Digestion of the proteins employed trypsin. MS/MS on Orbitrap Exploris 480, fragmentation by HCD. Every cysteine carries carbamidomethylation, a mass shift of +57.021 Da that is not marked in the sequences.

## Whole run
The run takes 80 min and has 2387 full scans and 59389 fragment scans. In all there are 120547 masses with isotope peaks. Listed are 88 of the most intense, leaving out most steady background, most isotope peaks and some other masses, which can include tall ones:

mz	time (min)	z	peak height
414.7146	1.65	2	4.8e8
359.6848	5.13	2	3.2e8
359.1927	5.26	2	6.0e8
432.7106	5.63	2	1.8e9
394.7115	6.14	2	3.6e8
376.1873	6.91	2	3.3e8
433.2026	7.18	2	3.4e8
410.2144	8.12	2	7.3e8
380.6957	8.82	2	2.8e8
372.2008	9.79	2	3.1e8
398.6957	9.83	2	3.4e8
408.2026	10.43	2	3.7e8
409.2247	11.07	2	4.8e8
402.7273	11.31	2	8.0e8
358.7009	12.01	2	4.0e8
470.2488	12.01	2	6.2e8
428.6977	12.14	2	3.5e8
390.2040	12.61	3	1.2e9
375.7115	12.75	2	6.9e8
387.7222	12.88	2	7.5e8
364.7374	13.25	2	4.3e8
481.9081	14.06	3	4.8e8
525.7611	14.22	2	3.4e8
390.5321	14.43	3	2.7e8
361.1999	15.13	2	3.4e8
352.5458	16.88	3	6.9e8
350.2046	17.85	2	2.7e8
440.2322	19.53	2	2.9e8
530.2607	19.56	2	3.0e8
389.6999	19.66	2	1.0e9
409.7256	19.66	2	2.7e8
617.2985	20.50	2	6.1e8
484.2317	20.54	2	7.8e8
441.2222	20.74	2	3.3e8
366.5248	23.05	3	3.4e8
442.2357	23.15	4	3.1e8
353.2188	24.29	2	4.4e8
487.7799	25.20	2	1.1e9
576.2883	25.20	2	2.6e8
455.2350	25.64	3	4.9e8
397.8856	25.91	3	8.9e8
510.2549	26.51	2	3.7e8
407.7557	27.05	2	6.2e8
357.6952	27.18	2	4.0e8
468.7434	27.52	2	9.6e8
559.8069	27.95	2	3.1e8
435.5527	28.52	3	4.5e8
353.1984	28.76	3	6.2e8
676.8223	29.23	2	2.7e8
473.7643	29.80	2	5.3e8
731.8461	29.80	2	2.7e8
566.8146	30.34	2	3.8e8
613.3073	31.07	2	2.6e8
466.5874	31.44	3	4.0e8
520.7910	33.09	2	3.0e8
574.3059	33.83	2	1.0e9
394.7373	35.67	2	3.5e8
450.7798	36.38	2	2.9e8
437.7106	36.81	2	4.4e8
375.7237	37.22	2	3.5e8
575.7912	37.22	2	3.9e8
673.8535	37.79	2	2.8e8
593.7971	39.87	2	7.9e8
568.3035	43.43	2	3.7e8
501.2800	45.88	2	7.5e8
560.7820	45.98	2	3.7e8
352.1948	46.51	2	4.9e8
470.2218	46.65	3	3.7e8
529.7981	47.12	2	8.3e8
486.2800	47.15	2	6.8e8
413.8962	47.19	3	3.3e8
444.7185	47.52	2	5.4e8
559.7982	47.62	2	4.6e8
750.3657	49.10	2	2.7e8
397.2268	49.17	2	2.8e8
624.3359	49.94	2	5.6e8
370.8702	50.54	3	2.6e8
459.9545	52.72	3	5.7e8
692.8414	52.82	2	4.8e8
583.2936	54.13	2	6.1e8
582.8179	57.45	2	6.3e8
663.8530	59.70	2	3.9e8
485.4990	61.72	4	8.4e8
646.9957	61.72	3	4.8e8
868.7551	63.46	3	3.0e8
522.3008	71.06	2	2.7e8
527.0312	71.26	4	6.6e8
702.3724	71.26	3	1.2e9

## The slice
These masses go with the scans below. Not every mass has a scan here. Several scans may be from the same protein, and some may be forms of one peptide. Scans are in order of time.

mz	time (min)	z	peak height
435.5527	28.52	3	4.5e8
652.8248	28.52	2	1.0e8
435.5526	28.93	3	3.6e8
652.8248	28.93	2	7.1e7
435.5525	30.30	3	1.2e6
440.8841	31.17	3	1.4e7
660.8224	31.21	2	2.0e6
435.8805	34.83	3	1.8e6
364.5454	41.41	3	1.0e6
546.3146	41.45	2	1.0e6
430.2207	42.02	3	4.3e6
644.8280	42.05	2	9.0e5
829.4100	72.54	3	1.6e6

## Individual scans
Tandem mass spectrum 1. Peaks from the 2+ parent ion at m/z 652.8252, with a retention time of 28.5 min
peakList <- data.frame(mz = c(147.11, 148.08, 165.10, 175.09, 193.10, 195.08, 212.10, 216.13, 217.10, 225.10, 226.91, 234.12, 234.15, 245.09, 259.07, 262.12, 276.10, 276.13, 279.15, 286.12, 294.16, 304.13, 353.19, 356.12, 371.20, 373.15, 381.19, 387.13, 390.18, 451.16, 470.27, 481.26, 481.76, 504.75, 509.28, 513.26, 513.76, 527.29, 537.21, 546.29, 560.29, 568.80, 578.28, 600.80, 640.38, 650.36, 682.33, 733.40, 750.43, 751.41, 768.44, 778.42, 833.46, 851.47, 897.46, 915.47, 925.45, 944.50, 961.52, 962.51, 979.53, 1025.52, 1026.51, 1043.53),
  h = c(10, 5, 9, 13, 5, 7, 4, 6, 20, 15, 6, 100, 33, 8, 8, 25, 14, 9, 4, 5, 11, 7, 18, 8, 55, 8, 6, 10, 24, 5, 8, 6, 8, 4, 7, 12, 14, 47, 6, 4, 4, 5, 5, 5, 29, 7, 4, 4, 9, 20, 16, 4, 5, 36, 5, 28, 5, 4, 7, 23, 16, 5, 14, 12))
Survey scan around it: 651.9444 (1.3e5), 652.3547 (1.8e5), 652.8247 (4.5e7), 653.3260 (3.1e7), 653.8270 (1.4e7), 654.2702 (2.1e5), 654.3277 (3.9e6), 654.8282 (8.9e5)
Proposed sequence: NFQM[+15.9949]QLGVHSK
Chance of being right: 99%
Labelled peaks:
y1 147.11
y2-H2O 216.13
internal HS 225.10
a2 234.12
y2 234.15
b2-NH3 245.09
b2 262.12
internal QM[+15.9949] 276.10
internal FQ 276.13
internal GVH 294.16
y3-H2O 353.19
y3 371.20
b3-NH3 373.15
internal GVHS 381.19
b3 390.18
y4 470.27
y5-H2O 509.28
y9-H2O 2+ 513.26
y9-NH3 2+ 513.76
y5 527.29
b4 537.21
y6 640.38
y7-H2O 750.43
y7-NH3 751.41
y7 768.44
y8-CH4SO 851.47
y8-H2O 897.46
y8 915.47
y9-CH4SO 979.53
y9-H2O 1025.52
y9-NH3 1026.51
y9 1043.53

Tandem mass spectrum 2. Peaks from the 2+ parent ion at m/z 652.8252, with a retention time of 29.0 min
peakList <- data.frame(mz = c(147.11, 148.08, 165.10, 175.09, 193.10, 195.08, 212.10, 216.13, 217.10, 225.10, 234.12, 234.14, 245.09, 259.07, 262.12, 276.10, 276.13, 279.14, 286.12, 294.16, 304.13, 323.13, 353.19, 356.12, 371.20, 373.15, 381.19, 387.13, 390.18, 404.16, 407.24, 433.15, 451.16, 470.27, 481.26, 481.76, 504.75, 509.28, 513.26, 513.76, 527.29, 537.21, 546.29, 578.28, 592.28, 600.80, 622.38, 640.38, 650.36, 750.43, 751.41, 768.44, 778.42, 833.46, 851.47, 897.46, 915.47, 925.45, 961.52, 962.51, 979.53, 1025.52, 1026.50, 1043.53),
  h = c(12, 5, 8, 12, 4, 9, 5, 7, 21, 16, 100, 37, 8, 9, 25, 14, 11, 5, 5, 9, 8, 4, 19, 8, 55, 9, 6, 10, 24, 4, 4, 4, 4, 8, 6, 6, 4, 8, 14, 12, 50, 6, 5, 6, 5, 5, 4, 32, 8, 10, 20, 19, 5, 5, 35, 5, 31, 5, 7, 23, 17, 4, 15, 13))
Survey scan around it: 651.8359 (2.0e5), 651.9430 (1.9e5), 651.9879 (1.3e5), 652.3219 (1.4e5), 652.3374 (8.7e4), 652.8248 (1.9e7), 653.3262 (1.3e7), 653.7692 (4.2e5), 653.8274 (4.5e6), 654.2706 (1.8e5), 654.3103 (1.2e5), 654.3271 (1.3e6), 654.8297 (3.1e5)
The same precursor as scan 1. Shared peaks include that scan's y2, y3, y4, y5, y6, y7, y8 and y9.
Proposed sequence: NFQM[+15.9949]QLGVHSK
Chance of being right: 99%
Labelled peaks:
y1 147.11
y2-H2O 216.13
internal HS 225.10
a2 234.12
y2 234.14
b2-NH3 245.09
b2 262.12
internal QM[+15.9949] 276.10
internal FQ 276.13
internal GVH 294.16
y3-H2O 353.19
y3 371.20
b3-NH3 373.15
internal GVHS 381.19
b3 390.18
internal QM[+15.9949]Q 404.16
internal LGVH 407.24
y4 470.27
y5-H2O 509.28
y9-H2O 2+ 513.26
y9-NH3 2+ 513.76
y5 527.29
b4 537.21
y6 640.38
y7-H2O 750.43
y7-NH3 751.41
y7 768.44
y8-CH4SO 851.47
y8-H2O 897.46
y8 915.47
y9-CH4SO 979.53
y9-H2O 1025.52
y9-NH3 1026.50
y9 1043.53

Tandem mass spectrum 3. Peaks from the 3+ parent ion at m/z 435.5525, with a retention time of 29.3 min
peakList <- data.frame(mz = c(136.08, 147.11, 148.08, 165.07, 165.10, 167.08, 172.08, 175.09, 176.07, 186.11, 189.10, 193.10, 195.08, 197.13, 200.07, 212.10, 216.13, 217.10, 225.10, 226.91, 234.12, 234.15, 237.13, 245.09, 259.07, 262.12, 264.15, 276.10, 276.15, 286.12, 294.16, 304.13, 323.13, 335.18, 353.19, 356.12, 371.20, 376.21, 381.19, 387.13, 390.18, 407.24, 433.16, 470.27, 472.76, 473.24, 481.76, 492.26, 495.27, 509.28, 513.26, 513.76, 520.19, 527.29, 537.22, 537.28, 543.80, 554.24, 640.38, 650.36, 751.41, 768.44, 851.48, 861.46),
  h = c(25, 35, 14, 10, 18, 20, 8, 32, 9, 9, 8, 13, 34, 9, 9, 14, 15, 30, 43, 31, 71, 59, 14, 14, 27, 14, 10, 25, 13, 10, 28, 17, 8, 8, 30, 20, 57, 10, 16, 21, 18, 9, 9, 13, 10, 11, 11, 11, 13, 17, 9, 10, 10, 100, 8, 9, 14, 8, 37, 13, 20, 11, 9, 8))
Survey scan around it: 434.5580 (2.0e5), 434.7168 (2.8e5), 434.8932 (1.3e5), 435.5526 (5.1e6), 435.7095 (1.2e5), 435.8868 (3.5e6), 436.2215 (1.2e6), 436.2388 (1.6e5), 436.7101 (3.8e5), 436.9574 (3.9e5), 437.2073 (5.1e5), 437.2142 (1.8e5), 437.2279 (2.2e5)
The same neutral mass as scan 1, in a different charge state. Recurring here: scan 1's b4, y1, y2, y3, y4, y5, y6 and y7.
Proposed sequence: NFQM[+15.9949]QLGVHSK
Chance of being right: 99%
Labelled peaks:
y1 147.11
y3 2+ 186.11
y2-H2O 216.13
internal HS 225.10
a2 234.12
y2 234.15
internal VH 237.13
b2-NH3 245.09
b2 262.12
y5 2+ 264.15
internal QM[+15.9949] 276.10
internal GVH 294.16
y3-H2O 353.19
y3 371.20
y7-NH3 2+ 376.21
internal GVHS 381.19
b3 390.18
internal LGVH 407.24
y4 470.27
y5-H2O 509.28
y9-H2O 2+ 513.26
y9-NH3 2+ 513.76
b4-NH3 520.19
y5 527.29
b4 537.22
y6 640.38
y7-NH3 751.41
y7 768.44
y8-CH4SO 851.48

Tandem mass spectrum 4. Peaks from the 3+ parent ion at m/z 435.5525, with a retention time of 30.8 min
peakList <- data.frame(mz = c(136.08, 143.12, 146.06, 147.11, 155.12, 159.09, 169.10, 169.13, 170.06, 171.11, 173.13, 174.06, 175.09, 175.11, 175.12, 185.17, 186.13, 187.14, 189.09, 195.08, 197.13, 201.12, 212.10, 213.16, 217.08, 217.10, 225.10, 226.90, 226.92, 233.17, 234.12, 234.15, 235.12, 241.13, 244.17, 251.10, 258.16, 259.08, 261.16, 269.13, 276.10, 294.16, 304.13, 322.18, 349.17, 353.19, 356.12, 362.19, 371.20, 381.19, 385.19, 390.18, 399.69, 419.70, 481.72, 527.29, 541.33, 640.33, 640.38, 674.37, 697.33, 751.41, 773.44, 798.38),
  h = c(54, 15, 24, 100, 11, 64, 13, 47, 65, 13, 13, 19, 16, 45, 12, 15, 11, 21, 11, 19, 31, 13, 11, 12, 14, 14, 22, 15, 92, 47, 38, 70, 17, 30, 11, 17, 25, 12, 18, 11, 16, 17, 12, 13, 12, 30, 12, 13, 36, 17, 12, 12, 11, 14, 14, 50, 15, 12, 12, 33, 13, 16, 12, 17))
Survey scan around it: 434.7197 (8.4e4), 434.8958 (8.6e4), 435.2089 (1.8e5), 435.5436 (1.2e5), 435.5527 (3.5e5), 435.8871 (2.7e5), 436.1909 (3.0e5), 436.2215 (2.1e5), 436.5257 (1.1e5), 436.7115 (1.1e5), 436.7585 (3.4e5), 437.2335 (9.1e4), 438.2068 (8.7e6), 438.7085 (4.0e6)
Same precursor as scan 3, but 2 min later. Shared peaks include that scan's b3, y1, y2, y3, y5 and y6.
Proposed sequence: NFQM[+15.9949]QLGVHSK
Chance of being right: 99%
Labelled peaks:
y1 147.11
a2 234.12
y2 234.15
internal GVH 294.16
y3-H2O 353.19
y3 371.20
internal GVHS 381.19
b3 390.18
y5 527.29
y6 640.38
y7-NH3 751.41

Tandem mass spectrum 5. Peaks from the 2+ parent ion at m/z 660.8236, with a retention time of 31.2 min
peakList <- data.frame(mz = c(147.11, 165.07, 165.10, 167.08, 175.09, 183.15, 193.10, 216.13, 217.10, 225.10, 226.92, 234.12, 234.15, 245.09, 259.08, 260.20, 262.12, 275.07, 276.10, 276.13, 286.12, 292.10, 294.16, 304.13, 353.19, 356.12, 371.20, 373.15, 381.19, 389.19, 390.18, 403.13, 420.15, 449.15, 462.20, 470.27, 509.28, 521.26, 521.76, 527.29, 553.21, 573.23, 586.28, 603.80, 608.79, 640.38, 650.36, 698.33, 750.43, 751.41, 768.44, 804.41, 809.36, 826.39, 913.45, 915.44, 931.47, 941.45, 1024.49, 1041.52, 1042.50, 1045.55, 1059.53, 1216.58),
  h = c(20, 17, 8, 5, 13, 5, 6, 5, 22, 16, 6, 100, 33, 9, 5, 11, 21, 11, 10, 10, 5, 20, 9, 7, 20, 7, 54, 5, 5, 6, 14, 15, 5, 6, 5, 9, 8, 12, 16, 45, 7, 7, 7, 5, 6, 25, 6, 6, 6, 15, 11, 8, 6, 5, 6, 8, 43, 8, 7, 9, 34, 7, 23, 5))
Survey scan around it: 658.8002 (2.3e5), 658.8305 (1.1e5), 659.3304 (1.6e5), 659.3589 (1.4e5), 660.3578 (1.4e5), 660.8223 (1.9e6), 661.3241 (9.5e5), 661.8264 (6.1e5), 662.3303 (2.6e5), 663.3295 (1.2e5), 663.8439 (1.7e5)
Compared with scan 1, this peptide measures about 16.00 Da heavier. Recurring here: that scan's b3, y1, y2, y3, y4, y5, y6 and y7. Moved by the same mass: that scan's b4 to 553.21, y8 to 931.47, y9 to 1059.53.
Proposed sequence: NFQM[+31.9898]QLGVHSK
Chance of being right: 90%
Labelled peaks:
y1 147.11
y2-H2O 216.13
internal HS 225.10
a2 234.12
y2 234.15
b2-NH3 245.09
b2 262.12
internal FQ 276.13
internal QM[+31.9898] 292.10
internal GVH 294.16
y3-H2O 353.19
y3 371.20
b3-NH3 373.15
internal GVHS 381.19
b3 390.18
internal QM[+31.9898]Q 420.15
internal M[+31.9898]QLG 462.20
y4 470.27
y5-H2O 509.28
y9-H2O 2+ 521.26
y9-NH3 2+ 521.76
y5 527.29
b4 553.21
y10 2+ 603.80
y6 640.38
y7-H2O 750.43
y7-NH3 751.41
y7 768.44
y8-H2O 913.45
y8 931.47
y9-H2O 1041.52
y9-NH3 1042.50
y9 1059.53

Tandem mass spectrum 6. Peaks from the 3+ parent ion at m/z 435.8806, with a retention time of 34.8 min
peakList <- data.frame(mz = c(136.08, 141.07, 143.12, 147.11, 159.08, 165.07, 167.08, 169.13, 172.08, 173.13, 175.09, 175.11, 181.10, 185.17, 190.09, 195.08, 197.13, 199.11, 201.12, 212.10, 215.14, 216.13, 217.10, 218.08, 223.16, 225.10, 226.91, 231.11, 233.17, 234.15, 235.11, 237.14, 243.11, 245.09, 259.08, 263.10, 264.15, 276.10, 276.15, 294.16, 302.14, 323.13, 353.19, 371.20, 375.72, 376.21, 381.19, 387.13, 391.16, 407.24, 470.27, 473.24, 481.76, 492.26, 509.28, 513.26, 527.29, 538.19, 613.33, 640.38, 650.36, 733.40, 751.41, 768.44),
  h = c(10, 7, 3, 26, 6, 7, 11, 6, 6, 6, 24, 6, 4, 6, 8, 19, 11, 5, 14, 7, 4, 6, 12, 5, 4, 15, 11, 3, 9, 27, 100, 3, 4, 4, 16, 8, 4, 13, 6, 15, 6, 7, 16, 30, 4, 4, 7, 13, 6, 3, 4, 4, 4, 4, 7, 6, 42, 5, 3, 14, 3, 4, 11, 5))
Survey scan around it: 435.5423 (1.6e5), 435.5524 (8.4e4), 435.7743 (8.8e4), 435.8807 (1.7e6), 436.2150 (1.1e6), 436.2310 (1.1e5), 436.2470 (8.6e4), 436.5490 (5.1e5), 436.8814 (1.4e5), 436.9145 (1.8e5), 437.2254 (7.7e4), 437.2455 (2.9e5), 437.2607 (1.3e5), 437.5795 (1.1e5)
Compared with scan 1, this peptide measures about 0.98 Da heavier. The peaks in common include that scan's y1, y2, y3, y4, y5, y6 and y7. Shifted by that mass: scan 1's b2 to 263.10, b3 to 391.16, b4 to 538.19.
Proposed sequence: N[+0.9840]FQM[+15.9949]QLGVHSK
Chance of being right: 90%
Other candidates: NFQ[+0.9840]M[+15.9949]QLGVHSK (5%)
Same sequence; the site is what is uncertain.
Labelled peaks for the first candidate:
y1 147.11
y2-H2O 216.13
internal HS 225.10
y2 234.15
a2 235.11
internal VH 237.14
b2-H2O 245.09
b2 263.10
y5 2+ 264.15
internal QM[+15.9949] 276.10
internal GVH 294.16
y3-H2O 353.19
y3 371.20
y7-H2O 2+ 375.72
y7-NH3 2+ 376.21
internal GVHS 381.19
b3 391.16
internal LGVH 407.24
y4 470.27
y5-H2O 509.28
y9-H2O 2+ 513.26
y5 527.29
b4 538.19
y6 640.38
y7-NH3 751.41
y7 768.44

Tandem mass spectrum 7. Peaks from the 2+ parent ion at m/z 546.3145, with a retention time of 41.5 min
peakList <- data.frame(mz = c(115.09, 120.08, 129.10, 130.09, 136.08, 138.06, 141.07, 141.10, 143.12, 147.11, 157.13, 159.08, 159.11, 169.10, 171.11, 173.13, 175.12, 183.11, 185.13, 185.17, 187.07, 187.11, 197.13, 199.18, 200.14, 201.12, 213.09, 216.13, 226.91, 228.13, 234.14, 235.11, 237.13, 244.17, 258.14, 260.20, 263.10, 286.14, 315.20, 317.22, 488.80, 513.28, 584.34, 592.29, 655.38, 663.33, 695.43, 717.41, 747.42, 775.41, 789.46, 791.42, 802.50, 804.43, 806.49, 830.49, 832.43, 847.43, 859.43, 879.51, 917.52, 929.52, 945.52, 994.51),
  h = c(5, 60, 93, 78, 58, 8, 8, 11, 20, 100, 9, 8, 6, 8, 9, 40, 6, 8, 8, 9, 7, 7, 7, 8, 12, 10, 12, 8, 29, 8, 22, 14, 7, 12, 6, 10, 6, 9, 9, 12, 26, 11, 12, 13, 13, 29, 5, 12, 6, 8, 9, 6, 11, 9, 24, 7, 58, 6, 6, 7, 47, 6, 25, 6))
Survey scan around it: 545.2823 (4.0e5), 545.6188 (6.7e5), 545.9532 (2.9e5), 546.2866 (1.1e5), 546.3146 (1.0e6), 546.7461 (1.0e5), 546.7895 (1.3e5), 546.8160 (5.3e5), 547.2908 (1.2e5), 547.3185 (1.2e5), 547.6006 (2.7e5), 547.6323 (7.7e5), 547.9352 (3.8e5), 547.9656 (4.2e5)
Proposed sequence: DGIARVYGLK
Chance of being right: 99%
Labelled peaks:
y1-H2O 129.10
y1-NH3 130.09
immonium Y 136.08
y1 147.11
a3 258.14
y2 260.20
b3 286.14
y3 317.22
y9 2+ 488.80
b5 513.28
a7 747.42
b7 775.41
y7-NH3 789.46
a8 804.43
y7 806.49
b8 832.43
a9 917.52
b9 945.52

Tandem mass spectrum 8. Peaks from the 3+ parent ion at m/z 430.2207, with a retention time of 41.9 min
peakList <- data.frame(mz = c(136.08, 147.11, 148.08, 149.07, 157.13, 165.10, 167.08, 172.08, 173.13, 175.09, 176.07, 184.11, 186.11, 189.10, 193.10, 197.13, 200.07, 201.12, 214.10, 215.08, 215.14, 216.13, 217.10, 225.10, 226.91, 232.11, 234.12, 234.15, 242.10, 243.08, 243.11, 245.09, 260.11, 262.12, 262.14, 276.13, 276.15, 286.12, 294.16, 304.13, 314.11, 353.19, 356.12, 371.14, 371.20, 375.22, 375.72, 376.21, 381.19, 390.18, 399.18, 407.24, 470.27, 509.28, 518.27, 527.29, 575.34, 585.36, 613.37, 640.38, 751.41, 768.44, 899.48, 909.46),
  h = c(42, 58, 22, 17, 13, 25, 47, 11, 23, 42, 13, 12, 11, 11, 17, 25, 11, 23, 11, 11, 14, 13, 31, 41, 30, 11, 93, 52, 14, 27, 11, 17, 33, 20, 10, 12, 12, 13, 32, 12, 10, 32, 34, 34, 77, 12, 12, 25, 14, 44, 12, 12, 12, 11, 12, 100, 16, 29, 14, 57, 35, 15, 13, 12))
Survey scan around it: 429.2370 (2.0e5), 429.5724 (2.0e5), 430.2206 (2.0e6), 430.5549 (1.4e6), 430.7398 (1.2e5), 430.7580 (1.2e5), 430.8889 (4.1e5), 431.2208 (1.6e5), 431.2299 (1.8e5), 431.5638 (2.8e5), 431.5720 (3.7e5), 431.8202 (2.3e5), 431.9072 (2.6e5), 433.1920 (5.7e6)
Against scan 3, the neutral mass is about 16.00 Da lighter. Shared peaks include scan 3's y1, y2, y3, y3 2+, y4, y5, y6 and y7.
Proposed sequence: NFQMQLGVHSK
Chance of being right: 99%
Labelled peaks:
y1 147.11
y3 2+ 186.11
y2-H2O 216.13
internal HS 225.10
internal QM-CO 232.11
a2 234.12
y2 234.15
b2-NH3 245.09
internal QM 260.11
b2 262.12
internal FQ 276.13
internal GVH 294.16
y3-H2O 353.19
y3 371.20
y7-H2O 2+ 375.72
y7-NH3 2+ 376.21
internal GVHS 381.19
b3 390.18
internal LGVH 407.24
y4 470.27
y5-H2O 509.28
y5 527.29
y6 640.38
y7-NH3 751.41
y7 768.44
y8 899.48

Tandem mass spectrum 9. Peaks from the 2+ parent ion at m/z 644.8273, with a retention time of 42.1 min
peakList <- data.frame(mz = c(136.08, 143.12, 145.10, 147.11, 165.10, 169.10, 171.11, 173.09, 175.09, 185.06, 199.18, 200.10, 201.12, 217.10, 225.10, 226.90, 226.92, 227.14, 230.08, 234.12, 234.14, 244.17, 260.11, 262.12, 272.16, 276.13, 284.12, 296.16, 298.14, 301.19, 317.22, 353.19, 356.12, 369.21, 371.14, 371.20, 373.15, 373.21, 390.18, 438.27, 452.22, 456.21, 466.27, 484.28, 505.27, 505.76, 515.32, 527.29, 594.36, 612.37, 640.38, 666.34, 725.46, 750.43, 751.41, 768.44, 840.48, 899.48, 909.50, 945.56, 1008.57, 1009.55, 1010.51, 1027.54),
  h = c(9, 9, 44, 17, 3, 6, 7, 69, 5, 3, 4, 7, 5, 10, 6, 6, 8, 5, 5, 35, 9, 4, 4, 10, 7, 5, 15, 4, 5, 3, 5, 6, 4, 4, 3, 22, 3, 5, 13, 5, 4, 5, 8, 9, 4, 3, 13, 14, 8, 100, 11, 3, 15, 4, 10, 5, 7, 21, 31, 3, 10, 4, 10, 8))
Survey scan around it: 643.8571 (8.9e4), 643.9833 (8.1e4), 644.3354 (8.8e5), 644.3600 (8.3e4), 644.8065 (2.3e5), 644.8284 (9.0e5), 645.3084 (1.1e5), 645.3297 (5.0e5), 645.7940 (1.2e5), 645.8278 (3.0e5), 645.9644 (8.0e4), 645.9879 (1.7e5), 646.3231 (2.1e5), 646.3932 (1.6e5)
The same neutral mass as scan 8, in a different charge state and at about the same time. Shared peaks include that scan's b3, y1, y2, y3, y5, y6, y7 and y8.
Proposed sequence: NFQMQLGVHSK
Chance of being right: 99%
Labelled peaks:
y1 147.11
a2 234.12
y2 234.14
b2 262.12
y3-H2O 353.19
y3 371.20
b3-NH3 373.15
b3 390.18
y9-H2O 2+ 505.27
y9-NH3 2+ 505.76
y5 527.29
y6 640.38
y7-H2O 750.43
y7-NH3 751.41
y7 768.44
y8 899.48
y9-NH3 1010.51
y9 1027.54

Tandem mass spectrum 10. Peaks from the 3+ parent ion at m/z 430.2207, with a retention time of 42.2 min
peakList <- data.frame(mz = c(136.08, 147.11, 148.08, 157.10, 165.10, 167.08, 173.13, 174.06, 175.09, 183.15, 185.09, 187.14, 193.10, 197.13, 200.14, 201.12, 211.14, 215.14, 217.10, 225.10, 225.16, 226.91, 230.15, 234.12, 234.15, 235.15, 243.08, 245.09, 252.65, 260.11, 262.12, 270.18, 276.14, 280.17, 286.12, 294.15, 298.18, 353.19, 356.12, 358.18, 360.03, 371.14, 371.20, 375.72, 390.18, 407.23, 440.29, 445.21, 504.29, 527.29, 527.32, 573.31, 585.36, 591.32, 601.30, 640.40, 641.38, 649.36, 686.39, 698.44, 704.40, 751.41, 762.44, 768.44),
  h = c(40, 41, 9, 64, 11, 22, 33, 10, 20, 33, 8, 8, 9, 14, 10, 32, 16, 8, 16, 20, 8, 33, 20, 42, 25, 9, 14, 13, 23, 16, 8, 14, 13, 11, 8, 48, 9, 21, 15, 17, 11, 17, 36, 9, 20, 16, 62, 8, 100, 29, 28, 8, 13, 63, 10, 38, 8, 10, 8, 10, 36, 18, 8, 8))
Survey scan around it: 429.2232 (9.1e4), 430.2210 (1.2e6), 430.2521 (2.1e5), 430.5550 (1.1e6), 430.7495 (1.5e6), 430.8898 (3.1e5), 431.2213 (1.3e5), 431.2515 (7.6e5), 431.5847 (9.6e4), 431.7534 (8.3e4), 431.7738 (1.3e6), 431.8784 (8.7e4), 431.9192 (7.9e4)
Same precursor as scan 8 and at about the same time. Shared peaks include that scan's b2, b3, y1, y2, y3, y5 and y7.
Proposed sequence: NFQMQLGVHSK
Chance of being right: 99%
Labelled peaks:
y1 147.11
a2 234.12
y2 234.15
b2-NH3 245.09
b2 262.12
y3-H2O 353.19
y3 371.20
y7-H2O 2+ 375.72
b3 390.18
y5 527.29
y7-NH3 751.41
y7 768.44

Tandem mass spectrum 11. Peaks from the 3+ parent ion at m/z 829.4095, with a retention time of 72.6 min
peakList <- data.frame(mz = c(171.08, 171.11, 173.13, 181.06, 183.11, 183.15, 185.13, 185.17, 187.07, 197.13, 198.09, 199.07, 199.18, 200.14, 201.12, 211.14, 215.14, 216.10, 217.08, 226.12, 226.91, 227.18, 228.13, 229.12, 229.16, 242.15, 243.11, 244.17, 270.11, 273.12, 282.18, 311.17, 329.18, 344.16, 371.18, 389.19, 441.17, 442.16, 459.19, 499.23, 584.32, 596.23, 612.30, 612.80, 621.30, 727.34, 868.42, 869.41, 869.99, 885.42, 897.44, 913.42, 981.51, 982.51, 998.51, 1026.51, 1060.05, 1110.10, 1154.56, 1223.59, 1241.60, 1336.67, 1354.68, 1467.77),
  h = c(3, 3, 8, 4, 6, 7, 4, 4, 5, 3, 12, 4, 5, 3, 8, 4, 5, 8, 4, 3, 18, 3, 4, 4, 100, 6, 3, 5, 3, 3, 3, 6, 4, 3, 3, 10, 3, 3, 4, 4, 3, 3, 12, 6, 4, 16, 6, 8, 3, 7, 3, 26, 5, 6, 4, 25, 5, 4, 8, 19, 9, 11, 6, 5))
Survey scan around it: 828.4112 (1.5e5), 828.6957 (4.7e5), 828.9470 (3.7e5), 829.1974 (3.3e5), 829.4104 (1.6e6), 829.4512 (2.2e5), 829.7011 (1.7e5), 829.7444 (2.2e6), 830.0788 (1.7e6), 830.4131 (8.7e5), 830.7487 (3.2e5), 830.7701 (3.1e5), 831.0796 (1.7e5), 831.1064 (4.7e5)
Proposed sequence: VFDHLDWIQSIIAGNTDATCPL
Chance of being right: 99%
Labelled peaks:
internal SI-CO 173.13
internal SI-H2O 183.11
internal IA 185.13
internal DA 187.07
internal QS-H2O 198.09
internal TD-H2O 199.07
internal II-CO 199.18
internal SI 201.12
y2-H2O 211.14
internal QS 216.10
internal TD 217.08
internal II 227.18
internal LD 229.12
y2 229.16
internal IQ 242.15
internal AGN 243.11
internal GNT 273.12
internal IQS-H2O 311.17
internal IQS 329.18
b3-H2O 344.16
y3-H2O 371.18
y3 389.19
b4 499.23
b10 2+ 621.30
b6 727.34
a7 885.42
b16-NH3 2+ 897.44
b7 913.42
a8 998.51
b8 1026.51
b9 1154.56
b10-H2O 1223.59
b10 1241.60
b11-H2O 1336.67
b11 1354.68
b12 1467.77

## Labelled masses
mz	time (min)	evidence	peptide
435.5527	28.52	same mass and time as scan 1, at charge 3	NFQM[+15.9949]QLGVHSK
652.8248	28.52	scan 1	NFQM[+15.9949]QLGVHSK
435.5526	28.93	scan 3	NFQM[+15.9949]QLGVHSK
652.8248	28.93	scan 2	NFQM[+15.9949]QLGVHSK
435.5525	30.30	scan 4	NFQM[+15.9949]QLGVHSK
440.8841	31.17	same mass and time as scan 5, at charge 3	NFQM[+31.9898]QLGVHSK
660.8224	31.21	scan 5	NFQM[+31.9898]QLGVHSK
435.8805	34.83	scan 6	N[+0.9840]FQM[+15.9949]QLGVHSK (site uncertain)
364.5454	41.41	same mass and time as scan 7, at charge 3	DGIARVYGLK
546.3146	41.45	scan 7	DGIARVYGLK
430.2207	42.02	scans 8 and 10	NFQMQLGVHSK
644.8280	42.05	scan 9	NFQMQLGVHSK
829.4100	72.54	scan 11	VFDHLDWIQSIIAGNTDATCPL